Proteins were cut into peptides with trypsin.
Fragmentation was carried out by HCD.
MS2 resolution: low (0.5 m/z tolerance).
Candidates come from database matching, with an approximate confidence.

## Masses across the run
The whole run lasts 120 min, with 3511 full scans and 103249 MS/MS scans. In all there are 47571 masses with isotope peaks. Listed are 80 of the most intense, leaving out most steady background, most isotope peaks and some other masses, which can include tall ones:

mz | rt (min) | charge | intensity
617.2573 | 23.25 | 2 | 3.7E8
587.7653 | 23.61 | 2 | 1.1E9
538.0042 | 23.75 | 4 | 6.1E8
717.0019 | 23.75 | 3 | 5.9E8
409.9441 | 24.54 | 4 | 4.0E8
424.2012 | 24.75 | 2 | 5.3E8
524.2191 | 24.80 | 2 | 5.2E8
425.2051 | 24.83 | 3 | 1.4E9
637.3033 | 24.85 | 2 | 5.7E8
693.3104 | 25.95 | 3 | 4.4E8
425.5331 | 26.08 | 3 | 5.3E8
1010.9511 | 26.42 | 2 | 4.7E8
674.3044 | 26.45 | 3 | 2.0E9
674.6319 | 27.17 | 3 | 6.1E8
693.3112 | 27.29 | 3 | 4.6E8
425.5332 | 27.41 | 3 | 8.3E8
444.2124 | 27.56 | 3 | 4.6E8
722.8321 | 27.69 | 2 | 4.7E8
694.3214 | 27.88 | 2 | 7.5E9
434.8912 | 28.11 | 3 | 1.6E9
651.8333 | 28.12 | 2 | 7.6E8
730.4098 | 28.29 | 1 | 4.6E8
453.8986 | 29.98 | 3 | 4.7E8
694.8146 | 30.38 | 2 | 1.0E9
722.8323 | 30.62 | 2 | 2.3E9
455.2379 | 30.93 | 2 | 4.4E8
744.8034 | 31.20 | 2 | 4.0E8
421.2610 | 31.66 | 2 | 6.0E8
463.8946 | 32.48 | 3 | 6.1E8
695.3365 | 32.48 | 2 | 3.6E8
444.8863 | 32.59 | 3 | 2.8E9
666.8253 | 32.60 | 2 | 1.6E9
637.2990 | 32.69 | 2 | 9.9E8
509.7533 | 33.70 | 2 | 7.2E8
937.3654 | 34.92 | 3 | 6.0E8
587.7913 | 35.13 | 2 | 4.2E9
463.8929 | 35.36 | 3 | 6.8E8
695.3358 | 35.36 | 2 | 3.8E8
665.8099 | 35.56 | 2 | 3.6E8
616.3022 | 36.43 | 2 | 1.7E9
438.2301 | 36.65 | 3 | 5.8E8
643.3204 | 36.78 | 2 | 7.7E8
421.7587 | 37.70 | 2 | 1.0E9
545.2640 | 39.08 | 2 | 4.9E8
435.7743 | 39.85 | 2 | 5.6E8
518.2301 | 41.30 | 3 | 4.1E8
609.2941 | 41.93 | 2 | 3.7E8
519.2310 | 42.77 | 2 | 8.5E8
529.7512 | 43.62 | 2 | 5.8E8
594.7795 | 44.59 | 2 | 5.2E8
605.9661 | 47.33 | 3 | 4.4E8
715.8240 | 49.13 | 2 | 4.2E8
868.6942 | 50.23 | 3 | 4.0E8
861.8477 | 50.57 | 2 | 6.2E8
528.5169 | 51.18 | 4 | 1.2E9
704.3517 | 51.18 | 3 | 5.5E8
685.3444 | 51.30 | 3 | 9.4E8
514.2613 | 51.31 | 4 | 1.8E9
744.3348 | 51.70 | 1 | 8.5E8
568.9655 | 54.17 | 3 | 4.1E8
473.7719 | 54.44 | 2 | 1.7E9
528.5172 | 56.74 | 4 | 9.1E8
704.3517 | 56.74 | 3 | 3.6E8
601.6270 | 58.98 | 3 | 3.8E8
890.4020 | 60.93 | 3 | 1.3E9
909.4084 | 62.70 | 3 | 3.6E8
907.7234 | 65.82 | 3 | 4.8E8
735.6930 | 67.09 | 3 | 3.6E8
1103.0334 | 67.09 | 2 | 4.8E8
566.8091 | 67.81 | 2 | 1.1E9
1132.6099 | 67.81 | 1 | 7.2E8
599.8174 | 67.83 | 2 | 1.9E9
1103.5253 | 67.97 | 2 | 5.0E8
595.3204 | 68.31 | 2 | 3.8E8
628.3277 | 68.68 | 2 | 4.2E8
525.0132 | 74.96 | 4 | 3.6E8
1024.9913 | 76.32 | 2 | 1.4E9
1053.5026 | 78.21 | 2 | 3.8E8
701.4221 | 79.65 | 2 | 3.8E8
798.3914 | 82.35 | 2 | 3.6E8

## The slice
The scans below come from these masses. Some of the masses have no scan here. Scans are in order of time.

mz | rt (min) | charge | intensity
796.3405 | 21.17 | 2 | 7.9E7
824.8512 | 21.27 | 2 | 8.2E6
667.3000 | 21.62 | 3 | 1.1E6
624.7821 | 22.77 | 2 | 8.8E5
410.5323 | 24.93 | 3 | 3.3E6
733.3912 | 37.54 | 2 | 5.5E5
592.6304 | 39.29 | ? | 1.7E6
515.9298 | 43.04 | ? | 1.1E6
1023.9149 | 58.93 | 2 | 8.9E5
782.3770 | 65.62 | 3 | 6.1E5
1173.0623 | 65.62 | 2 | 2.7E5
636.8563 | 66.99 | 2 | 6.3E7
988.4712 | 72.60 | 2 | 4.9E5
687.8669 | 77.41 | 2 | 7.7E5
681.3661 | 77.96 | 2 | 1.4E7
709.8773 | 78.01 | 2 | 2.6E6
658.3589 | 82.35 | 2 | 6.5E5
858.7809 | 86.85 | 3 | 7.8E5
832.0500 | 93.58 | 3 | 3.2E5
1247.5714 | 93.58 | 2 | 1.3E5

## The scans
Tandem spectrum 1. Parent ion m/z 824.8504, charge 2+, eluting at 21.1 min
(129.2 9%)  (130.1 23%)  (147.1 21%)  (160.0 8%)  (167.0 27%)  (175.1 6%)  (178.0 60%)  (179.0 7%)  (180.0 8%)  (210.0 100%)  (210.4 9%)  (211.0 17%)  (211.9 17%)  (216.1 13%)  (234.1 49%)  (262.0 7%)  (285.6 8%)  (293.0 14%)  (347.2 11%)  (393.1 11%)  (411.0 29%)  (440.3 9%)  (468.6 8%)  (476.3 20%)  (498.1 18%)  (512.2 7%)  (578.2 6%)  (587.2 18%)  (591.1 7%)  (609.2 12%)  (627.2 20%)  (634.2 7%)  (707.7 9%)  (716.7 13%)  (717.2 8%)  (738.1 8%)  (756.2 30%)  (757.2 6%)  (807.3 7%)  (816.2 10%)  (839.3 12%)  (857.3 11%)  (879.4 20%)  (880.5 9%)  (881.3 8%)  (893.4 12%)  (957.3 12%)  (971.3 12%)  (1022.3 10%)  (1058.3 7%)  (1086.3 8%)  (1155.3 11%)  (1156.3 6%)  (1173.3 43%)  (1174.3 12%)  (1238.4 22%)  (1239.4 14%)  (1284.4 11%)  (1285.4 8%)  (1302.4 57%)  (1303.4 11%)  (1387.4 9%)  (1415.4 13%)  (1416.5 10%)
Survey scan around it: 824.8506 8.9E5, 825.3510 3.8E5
Proposed peptide: no reliable match

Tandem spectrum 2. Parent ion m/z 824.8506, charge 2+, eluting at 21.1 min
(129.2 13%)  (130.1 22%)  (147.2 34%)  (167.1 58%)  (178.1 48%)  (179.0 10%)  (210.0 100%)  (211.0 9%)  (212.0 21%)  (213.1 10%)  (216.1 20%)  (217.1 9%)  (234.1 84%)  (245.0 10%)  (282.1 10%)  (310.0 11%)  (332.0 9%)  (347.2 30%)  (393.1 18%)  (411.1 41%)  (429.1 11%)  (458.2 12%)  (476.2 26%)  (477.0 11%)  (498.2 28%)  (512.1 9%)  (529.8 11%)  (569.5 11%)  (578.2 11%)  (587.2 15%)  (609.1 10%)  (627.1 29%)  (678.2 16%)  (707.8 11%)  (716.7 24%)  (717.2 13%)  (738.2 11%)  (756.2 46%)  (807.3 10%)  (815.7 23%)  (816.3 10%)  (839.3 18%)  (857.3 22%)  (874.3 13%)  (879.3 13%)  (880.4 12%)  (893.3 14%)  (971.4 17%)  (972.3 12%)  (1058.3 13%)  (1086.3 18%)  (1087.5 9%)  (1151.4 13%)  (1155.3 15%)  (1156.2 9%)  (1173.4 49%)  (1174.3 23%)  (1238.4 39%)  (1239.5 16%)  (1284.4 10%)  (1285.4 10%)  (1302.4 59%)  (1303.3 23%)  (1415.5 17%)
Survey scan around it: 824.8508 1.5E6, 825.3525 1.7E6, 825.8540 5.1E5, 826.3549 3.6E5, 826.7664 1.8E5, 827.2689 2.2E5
Proposed peptide: unassigned

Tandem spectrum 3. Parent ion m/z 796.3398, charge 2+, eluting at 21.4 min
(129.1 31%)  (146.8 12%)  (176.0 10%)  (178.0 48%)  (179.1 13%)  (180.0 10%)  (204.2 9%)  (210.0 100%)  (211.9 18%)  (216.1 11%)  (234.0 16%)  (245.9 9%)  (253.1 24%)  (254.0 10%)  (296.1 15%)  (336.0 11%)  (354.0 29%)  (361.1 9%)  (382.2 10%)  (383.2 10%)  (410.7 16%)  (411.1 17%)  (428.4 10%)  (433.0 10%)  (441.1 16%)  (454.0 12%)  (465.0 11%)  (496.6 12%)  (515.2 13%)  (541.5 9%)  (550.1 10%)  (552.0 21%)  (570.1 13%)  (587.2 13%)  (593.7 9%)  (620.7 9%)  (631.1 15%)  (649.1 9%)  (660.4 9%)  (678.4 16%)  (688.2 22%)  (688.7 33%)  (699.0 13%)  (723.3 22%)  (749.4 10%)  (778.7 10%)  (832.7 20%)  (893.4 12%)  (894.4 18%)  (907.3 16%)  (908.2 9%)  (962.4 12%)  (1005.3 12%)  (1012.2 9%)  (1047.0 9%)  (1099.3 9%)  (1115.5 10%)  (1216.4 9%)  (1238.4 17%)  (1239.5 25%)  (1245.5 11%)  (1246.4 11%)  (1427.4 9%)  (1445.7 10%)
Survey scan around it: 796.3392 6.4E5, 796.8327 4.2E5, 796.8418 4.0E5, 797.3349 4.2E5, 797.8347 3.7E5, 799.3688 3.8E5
Proposed peptide: QKPESEEDSDGENK
Posterior probability: 30%
Could also be: none
Peak identities:
129.1 → y1-H2O
146.8 → y1
336.0 → b3-H2O
354.0 → b3
465.0 → b4-H2O
552.0 → b5-H2O
570.1 → b5
631.1 → y6-H2O
649.1 → y6
699.0 → b6
723.3 → b13²⁺ or y13-H2O²⁺
893.4 → y8
1005.3 → y9-NH3
1012.2 → b9-H2O
1238.4 → y11
1427.4 → b13-H2O

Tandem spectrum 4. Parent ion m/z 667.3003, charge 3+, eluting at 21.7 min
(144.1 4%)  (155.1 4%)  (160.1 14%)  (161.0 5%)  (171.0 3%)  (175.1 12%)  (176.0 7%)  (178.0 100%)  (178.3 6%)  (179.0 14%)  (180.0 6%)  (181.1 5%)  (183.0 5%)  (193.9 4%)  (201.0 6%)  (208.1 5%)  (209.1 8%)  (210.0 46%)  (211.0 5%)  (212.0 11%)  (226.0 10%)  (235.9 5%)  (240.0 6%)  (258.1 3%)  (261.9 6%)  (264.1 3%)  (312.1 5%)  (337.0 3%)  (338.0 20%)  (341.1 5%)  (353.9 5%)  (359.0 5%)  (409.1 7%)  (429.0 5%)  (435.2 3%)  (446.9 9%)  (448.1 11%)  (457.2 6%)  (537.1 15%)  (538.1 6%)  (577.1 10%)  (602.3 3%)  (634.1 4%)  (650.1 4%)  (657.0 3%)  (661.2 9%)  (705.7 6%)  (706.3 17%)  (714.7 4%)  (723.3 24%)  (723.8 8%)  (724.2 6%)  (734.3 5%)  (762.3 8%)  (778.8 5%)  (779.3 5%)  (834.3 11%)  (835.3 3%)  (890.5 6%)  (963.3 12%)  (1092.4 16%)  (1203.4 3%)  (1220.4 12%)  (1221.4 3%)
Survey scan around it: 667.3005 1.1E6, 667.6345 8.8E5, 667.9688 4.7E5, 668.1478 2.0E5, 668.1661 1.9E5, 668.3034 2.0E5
Proposed peptide: QPEAEPQQEEKEEASDR
Posterior probability: 99%
Could also be: none
Peak identities:
175.1 → y1
178.0 → b3²⁺
208.1 → b2-H2O
209.1 → b2-NH3
226.0 → b2
337.0 → b3-H2O
338.0 → b3-NH3
409.1 → b4-NH3
448.1 → y4
537.1 → b5-H2O
577.1 → y5
634.1 → b6-H2O
661.2 → precursor-H2O³⁺
706.3 → y6
723.3 → y12²⁺
762.3 → b7-H2O
834.3 → y7
835.3 → y7 13C
963.3 → y8
1092.4 → y9
1220.4 → y10
1221.4 → y10 13C

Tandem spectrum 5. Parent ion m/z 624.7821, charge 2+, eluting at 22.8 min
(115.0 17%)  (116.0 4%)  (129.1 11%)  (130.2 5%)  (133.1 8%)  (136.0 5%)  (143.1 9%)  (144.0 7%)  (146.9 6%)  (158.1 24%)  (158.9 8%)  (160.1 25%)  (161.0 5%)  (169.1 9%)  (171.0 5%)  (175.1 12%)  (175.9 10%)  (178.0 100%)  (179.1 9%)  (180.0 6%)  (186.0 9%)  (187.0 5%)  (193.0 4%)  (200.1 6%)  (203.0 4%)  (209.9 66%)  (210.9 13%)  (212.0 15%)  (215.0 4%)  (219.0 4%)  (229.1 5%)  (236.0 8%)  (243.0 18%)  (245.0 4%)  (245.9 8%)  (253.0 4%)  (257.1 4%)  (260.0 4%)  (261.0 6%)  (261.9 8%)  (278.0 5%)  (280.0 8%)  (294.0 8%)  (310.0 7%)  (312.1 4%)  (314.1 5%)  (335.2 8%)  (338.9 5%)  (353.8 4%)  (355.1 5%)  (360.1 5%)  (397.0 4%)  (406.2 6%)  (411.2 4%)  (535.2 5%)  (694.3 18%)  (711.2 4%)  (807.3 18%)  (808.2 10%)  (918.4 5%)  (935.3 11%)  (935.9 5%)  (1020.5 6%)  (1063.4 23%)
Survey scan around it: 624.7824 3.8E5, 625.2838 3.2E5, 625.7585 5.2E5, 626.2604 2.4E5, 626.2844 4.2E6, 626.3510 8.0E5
Proposed peptide: (+57.02)-GAGAQIC(+57.02)QAC(+57.02)R
Posterior probability: 85%
Could also be: none
Peak identities:
115.0 → b1
158.1 → a2 or y1-NH3
175.1 → y1
186.0 → b2
215.0 → a3
243.0 → b3
314.1 → b4
335.2 → y2
406.2 → y3
694.3 → y5
807.3 → y6
808.2 → y6 13C
918.4 → y7-NH3
935.3 → y7
1063.4 → y9

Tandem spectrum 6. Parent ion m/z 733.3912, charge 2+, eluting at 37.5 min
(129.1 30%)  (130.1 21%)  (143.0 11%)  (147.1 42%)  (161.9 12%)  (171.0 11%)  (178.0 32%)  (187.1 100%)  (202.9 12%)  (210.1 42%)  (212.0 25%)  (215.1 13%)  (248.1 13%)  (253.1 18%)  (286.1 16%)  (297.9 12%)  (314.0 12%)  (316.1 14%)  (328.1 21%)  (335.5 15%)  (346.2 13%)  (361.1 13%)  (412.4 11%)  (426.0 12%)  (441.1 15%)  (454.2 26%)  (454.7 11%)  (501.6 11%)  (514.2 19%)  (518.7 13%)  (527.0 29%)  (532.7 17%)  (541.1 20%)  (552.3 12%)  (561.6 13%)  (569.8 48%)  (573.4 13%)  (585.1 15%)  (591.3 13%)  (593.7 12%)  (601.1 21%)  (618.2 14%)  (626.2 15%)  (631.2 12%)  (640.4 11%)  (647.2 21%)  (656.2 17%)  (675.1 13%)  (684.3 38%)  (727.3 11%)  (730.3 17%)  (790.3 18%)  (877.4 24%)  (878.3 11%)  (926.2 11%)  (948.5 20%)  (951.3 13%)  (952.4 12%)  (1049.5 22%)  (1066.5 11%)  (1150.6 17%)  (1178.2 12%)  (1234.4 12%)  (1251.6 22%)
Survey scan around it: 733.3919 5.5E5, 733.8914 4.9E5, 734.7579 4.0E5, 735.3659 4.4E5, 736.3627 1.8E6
Proposed peptide: TLTTTASSQDVTLK
Posterior probability: 99%
Could also be: none
Peak identities:
129.1 → y1-H2O
147.1 → y1
187.1 → a2
215.1 → b2
316.1 → b3
361.1 → y3
790.3 → y7
877.4 → y8
878.3 → y8 13C
948.5 → y9
1049.5 → y10
1150.6 → y11
1251.6 → y12

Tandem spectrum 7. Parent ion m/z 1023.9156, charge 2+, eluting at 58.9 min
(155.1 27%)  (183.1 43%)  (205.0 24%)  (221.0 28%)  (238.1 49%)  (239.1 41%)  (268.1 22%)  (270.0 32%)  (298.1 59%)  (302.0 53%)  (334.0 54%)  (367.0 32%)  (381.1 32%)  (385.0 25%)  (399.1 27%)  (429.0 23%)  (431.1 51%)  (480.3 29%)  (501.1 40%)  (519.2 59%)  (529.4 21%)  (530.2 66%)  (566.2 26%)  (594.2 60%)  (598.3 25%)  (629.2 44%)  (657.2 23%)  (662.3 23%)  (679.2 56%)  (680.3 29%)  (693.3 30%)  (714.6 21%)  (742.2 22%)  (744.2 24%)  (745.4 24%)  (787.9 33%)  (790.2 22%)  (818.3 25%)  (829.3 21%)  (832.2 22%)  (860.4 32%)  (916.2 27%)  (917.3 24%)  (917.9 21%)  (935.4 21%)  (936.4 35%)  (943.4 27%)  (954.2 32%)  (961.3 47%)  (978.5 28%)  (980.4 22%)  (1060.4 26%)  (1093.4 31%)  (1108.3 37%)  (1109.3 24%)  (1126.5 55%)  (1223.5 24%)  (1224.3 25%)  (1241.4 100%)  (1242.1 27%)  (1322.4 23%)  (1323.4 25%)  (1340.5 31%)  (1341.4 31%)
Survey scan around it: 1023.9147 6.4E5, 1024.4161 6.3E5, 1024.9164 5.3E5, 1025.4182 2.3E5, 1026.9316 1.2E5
Proposed peptide: LPGM(+15.99)EYVDGDFQC(+57.02)HTFD
Posterior probability: 85%
Could also be: LP(+15.99)GMEYVDGDFQC(+57.02)HTFD, 10%
Peak identities under the best match:
183.1 → a2
268.1 → b3
519.2 → y4
679.2 → y5
680.3 → y5 13C
790.2 → y6-NH3
978.5 → b9
1093.4 → b10
1126.5 → y9
1224.3 → y10-NH3
1241.4 → y10
1322.4 → y11-H2O
1323.4 → y11-NH3
1340.5 → y11
1341.4 → y11 13C

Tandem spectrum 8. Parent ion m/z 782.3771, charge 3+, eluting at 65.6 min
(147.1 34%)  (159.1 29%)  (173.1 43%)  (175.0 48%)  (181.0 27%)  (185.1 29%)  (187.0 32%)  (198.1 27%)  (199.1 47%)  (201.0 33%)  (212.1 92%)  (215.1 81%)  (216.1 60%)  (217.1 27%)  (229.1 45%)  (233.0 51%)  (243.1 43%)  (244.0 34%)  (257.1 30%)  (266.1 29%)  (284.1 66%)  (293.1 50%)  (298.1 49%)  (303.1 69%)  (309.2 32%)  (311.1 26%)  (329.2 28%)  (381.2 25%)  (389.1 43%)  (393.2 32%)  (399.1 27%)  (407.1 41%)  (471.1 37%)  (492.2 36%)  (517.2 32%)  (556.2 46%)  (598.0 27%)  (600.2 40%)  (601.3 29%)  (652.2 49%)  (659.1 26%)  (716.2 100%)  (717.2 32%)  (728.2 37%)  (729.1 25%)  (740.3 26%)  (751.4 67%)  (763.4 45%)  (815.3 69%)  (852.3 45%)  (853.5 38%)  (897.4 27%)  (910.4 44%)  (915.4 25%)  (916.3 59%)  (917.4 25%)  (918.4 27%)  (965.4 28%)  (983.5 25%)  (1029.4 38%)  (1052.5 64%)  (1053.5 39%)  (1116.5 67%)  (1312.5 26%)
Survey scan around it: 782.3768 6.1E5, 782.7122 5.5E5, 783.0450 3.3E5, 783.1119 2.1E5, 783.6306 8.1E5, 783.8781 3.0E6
Proposed peptide: DSLPNPYQQSVSLTVC(+57.02)YM(+15.99)VK
Posterior probability: 99%
Could also be: none
Peak identities:
147.1 → y1
175.0 → a2
298.1 → b3-H2O
393.2 → y3
556.2 → y4
652.2 → y11²⁺
659.1 → b12²⁺
716.2 → y5
717.2 → y5 13C
815.3 → y6
897.4 → b8-H2O
910.4 → y15²⁺
915.4 → b8
916.3 → y7
917.4 → y7 13C
1029.4 → y8
1116.5 → y9

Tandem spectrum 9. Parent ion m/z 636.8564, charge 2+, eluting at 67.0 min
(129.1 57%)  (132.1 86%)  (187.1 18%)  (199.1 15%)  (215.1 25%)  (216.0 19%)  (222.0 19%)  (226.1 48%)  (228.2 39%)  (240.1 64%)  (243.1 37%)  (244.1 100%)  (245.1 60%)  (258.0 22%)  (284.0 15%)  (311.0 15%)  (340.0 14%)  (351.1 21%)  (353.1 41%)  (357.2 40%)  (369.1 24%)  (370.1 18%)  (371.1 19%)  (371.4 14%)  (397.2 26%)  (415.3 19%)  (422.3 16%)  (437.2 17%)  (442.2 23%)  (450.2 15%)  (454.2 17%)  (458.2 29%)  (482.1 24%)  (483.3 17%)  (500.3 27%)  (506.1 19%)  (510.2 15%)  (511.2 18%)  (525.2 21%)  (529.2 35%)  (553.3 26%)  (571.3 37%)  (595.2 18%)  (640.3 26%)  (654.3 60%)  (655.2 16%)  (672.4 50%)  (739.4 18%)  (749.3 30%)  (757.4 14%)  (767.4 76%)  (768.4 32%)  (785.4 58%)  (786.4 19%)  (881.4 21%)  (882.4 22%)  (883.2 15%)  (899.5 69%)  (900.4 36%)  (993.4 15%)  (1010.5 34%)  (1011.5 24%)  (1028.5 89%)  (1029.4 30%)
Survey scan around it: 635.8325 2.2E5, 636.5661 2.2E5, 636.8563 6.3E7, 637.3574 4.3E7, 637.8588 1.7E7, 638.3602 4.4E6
Proposed peptide: EKLEATINELI
Posterior probability: 99%
Could also be: none
Peak identities:
132.1 → y1
240.1 → b2-H2O
258.0 → b2
353.1 → b3-H2O
371.1 → b3
500.3 → b4
553.3 → b5-H2O
571.3 → b5
654.3 → b6-H2O
655.2 → b6-H2O 13C
672.4 → b6
757.4 → a7
767.4 → b7-H2O
768.4 → b7-H2O 13C
785.4 → b7
786.4 → b7 13C
881.4 → b8-H2O
882.4 → b8-NH3
883.2 → b8-NH3 13C
899.5 → b8
900.4 → b8 13C
1028.5 → b9
1029.4 → b9 13C

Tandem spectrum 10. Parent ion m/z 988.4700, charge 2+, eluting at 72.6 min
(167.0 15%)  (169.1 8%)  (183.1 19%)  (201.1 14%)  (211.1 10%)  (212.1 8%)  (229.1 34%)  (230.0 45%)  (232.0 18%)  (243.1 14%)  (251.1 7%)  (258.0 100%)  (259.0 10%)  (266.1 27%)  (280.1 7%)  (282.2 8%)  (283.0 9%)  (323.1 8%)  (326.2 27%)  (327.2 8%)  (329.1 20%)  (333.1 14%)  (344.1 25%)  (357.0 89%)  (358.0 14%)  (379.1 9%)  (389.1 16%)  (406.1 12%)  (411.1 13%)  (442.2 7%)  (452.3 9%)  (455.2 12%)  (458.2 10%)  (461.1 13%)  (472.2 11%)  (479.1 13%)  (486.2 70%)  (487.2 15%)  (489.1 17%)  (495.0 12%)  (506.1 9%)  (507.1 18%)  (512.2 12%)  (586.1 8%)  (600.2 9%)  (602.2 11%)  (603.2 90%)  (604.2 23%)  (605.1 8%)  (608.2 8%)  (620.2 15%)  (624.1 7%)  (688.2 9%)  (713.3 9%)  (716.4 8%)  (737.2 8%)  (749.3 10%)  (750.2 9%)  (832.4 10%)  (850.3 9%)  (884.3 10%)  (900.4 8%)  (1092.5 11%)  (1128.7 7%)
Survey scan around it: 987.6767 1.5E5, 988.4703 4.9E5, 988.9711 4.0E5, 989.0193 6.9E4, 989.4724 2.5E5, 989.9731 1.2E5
Proposed peptide: EVDYLETQNPALPC(+57.02)VEV
Posterior probability: 99%
Could also be: none
Peak identities:
201.1 → a2
211.1 → b2-H2O
229.1 → b2
230.0 → y2-NH3
326.2 → b3-H2O
344.1 → b3
479.1 → a4
489.1 → b4-H2O
506.1 → y4
507.1 → b4
602.2 → b5-H2O
603.2 → y5
604.2 → y5 13C
620.2 → b5
716.4 → y6
749.3 → b6
832.4 → b7-H2O
850.3 → b7
884.3 → y8
1092.5 → b9

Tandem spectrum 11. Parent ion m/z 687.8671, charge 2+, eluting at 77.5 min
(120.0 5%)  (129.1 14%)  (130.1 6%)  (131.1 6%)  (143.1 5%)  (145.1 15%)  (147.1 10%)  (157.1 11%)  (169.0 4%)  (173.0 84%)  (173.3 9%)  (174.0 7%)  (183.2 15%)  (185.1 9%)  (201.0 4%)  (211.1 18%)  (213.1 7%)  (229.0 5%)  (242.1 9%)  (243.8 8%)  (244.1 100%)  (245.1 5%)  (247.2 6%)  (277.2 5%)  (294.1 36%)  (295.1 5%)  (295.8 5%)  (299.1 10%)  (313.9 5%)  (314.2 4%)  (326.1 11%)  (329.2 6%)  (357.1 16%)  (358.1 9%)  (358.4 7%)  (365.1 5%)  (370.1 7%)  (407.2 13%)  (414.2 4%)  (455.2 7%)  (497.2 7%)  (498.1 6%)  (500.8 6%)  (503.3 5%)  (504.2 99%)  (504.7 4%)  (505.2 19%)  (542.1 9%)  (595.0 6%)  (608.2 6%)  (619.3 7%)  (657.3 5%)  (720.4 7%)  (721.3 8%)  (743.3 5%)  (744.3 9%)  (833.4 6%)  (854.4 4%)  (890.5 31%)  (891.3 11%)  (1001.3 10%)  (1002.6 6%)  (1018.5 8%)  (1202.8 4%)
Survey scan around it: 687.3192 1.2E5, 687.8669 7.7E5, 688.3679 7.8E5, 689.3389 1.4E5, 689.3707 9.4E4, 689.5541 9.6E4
Proposed peptide: (+43.01)-EALQGITDPLFK
Posterior probability: 90%
Could also be: none
Peak identities:
120.0 → imm(F)
129.1 → y1-H2O
145.1 → a1
147.1 → y1
173.0 → b1
244.1 → b2
277.2 → y2-NH3
294.1 → y2
329.2 → a3
357.1 → b3
407.2 → y3
504.2 → y4
542.1 → b5
619.3 → y5
720.4 → y6
833.4 → y7
854.4 → b8-NH3
890.5 → y8
891.3 → y8 13C
1018.5 → y9
1202.8 → y11

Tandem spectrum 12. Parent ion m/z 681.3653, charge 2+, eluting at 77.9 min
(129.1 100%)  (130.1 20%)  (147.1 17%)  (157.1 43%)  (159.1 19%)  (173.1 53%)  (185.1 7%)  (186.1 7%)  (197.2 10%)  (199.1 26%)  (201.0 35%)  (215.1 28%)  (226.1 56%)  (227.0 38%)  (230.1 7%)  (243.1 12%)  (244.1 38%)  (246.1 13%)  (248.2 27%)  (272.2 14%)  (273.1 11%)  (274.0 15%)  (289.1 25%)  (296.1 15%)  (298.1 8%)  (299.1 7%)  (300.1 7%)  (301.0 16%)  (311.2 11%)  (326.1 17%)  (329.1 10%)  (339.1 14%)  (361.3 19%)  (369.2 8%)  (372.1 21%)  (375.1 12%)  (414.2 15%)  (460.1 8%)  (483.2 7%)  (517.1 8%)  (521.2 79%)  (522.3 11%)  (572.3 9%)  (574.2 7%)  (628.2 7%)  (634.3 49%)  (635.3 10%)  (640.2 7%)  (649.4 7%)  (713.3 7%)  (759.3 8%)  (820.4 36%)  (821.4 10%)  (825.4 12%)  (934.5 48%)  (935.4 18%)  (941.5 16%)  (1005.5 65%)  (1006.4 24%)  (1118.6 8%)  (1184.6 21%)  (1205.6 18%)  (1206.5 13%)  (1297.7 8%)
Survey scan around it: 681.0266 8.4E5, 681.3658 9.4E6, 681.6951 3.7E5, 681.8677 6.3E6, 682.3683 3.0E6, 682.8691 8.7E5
Proposed peptide: GVSLANWLC(+57.02)LTK
Posterior probability: 99%
Could also be: none
Peak identities:
129.1 → a2
147.1 → y1
157.1 → b2
159.1 → imm(W)
226.1 → b3-H2O
230.1 → y2-H2O
244.1 → b3
248.2 → y2
339.1 → b4-H2O
361.3 → y3
521.2 → y4
522.3 → y4 13C
634.3 → y5
635.3 → y5 13C
820.4 → y6
821.4 → y6 13C
934.5 → y7
935.4 → y7 13C
1005.5 → y8
1006.4 → y8 13C
1118.6 → y9
1205.6 → y10
1206.5 → y10 13C

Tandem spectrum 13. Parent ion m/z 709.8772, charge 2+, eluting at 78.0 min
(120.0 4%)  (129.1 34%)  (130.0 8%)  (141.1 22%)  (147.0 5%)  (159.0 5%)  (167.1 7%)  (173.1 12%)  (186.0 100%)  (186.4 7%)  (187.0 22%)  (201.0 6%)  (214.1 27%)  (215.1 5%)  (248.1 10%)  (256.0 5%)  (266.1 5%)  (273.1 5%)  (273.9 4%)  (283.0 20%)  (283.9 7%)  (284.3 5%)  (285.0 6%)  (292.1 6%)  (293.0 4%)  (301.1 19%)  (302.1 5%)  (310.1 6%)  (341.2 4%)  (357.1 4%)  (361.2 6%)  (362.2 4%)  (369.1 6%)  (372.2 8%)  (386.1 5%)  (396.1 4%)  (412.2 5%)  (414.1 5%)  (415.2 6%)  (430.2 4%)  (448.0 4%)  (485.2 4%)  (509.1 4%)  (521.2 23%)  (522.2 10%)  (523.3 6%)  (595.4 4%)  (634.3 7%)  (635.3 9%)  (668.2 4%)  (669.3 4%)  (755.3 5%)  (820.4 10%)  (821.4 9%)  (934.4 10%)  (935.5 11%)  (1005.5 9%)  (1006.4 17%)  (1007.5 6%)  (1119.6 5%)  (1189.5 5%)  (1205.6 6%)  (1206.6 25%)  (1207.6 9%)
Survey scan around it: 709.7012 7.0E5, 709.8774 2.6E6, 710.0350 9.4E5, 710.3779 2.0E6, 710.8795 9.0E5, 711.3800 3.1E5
Relative to scan 12, the neutral mass is about 57.02 Da heavier. Shared peaks include that scan's y2, y3, y4, y5, y6, y7, y8 and y10. Moved by the same mass: that scan's b2 to 214.1, b3 to 301.1.
Proposed peptide: (+57.02)-GVSLANWLC(+57.02)LTK
Posterior probability: 70%
Could also be: none
Peak identities:
129.1 → y1-H2O
147.0 → y1
159.0 → imm(W)
186.0 → a2
214.1 → b2
248.1 → y2
273.1 → a3
283.0 → b3-H2O
301.1 → b3
361.2 → y3
396.1 → b4-H2O
414.1 → b4
485.2 → b5
521.2 → y4
522.2 → y4 13C
634.3 → y5
820.4 → y6
934.4 → y7
1005.5 → y8
1205.6 → y10

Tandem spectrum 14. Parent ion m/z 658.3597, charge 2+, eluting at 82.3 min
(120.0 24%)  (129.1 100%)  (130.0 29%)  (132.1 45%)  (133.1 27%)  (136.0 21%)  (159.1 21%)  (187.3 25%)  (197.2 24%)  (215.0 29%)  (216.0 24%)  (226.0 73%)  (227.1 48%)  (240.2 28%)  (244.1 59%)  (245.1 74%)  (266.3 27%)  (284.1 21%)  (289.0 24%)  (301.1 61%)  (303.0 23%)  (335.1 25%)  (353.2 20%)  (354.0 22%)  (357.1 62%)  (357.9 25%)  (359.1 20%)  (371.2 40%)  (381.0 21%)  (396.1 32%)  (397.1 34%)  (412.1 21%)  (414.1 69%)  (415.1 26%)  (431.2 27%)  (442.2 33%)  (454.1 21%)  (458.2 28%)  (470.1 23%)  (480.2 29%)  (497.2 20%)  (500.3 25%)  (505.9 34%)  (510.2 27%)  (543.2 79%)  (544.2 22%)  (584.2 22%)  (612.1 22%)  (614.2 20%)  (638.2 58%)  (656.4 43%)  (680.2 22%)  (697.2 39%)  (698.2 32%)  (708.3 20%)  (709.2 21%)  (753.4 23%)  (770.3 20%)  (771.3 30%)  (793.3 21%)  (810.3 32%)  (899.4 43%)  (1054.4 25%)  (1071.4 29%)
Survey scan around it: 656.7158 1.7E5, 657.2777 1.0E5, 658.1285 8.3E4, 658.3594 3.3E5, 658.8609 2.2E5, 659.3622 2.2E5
Against scan 9, this peptide measures about 43.01 Da heavier. Recurring here: that scan's y1. Shifted by that mass: that scan's b2 to 301.1, b3 to 414.1, b4 to 543.2, b5 to 614.2, b9 to 1071.4.
Proposed peptide: (+43.01)-EKLEATINELI
Posterior probability: 65%
Could also be: EK(+43.01)LEATINELI, 15%
Peak identities under the best match:
132.1 → y1
245.1 → y2
284.1 → b2-NH3
301.1 → b2
396.1 → b3-H2O
397.1 → b3-NH3
414.1 → b3
415.1 → b3 13C
543.2 → b4
544.2 → b4 13C
614.2 → b5
1054.4 → b9-NH3
1071.4 → b9

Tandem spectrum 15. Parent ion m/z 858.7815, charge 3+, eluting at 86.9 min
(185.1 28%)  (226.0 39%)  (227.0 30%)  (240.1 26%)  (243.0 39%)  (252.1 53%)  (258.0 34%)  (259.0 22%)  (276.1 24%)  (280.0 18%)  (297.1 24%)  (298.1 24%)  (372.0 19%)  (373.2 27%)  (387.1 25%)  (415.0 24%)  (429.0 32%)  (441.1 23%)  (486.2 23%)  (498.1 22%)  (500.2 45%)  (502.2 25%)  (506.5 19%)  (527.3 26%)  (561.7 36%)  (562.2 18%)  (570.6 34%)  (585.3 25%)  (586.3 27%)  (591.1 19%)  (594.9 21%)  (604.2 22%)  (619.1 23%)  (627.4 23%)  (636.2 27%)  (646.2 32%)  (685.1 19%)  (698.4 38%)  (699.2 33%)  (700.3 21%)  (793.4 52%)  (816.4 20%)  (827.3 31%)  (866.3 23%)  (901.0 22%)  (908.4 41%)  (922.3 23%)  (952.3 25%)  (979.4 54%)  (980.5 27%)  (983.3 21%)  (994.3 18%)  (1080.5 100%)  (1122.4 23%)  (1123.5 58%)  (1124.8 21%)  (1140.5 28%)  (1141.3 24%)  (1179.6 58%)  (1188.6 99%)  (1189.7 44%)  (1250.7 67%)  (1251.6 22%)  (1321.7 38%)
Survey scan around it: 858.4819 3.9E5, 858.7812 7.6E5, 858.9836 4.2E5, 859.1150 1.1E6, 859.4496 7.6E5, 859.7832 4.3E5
Proposed peptide: QKPE(+57.02)LTEEQLAAVTADFSGLLEK
Posterior probability: 20%
Could also be: QK(+57.02)PELTEEQLAAVTADFSGLLEK, 15%; QKPELTE(+57.02)EQLAAVTADFSGLLEK, 10%; (+57.02)-QKPELTEEQLAAVTADFSGLLEK, 5%
Peak identities under the best match:
240.1 → b2-NH3
276.1 → y2
502.2 → y4
627.4 → b10²⁺
646.2 → y6
698.4 → b12²⁺
793.4 → y7
816.4 → y22³⁺
866.3 → b7-NH3
908.4 → y8
979.4 → y9
980.5 → y9 13C
1080.5 → y10
1122.4 → b9-H2O
1140.5 → b9
1141.3 → b9 13C
1179.6 → y11
1250.7 → y12
1251.6 → y12 13C
1321.7 → y13

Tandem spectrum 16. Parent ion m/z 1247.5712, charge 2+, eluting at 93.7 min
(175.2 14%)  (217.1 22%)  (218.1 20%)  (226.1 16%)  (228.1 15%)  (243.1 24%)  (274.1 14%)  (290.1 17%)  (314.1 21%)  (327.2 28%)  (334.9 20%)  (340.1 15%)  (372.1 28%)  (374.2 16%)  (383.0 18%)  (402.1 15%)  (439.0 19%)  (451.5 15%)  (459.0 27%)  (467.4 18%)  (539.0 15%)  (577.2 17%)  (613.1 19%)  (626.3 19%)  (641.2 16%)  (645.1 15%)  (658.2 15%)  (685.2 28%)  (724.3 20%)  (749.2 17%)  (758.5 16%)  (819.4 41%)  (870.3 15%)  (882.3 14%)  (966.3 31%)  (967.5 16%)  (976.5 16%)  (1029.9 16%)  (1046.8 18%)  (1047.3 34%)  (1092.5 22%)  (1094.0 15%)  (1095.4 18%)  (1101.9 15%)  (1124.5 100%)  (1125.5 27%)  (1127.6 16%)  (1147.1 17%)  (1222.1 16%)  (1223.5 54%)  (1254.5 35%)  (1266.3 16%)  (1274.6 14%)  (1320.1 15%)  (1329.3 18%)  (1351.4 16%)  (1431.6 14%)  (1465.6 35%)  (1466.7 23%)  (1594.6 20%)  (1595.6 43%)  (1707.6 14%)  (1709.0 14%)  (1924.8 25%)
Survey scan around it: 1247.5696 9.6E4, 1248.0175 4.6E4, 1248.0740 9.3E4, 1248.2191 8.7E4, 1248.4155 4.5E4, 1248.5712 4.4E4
Proposed peptide: GSEQPAGC(+57.02)LENQVSAFLEEIC(+57.02)R
Posterior probability: 99%
Could also be: none
Peak identities:
175.2 → y1
274.1 → b3
334.9 → y2
374.2 → a4
402.1 → b4
577.2 → y4
724.3 → y12-H2O²⁺
819.4 → y6
882.3 → b9-H2O
966.3 → y7
967.5 → y7 13C
1047.3 → y18²⁺
1101.9 → y19-H2O²⁺
1124.5 → y9
1125.5 → y9 13C
1223.5 → y10
1254.5 → b12-NH3
1465.6 → y12
1466.7 → y12 13C
1594.6 → y13
1924.8 → y16

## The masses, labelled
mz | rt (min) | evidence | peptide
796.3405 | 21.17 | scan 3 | QKPESEEDSDGENK (only a guess)
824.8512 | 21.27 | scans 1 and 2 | unknown
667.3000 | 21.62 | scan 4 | QPEAEPQQEEKEEASDR
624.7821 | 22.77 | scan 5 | (+57.02)-GAGAQIC(+57.02)QAC(+57.02)R
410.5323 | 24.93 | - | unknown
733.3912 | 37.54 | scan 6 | TLTTTASSQDVTLK
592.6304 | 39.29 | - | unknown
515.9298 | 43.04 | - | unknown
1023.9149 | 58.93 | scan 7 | LPGM(+15.99)EYVDGDFQC(+57.02)HTFD (site uncertain)
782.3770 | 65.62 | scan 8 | DSLPNPYQQSVSLTVC(+57.02)YM(+15.99)VK
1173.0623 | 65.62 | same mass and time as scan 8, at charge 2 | DSLPNPYQQSVSLTVC(+57.02)YM(+15.99)VK
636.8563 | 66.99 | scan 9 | EKLEATINELI
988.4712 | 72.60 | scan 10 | EVDYLETQNPALPC(+57.02)VEV
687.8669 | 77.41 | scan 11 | (+43.01)-EALQGITDPLFK
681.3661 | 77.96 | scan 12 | GVSLANWLC(+57.02)LTK
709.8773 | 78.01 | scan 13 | (+57.02)-GVSLANWLC(+57.02)LTK (uncertain)
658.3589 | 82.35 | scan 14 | (+43.01)-EKLEATINELI (uncertain)
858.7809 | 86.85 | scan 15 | QKPE(+57.02)LTEEQLAAVTADFSGLLEK (only a guess)
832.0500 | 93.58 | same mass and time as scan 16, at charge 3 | GSEQPAGC(+57.02)LENQVSAFLEEIC(+57.02)R
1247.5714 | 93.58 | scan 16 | GSEQPAGC(+57.02)LENQVSAFLEEIC(+57.02)R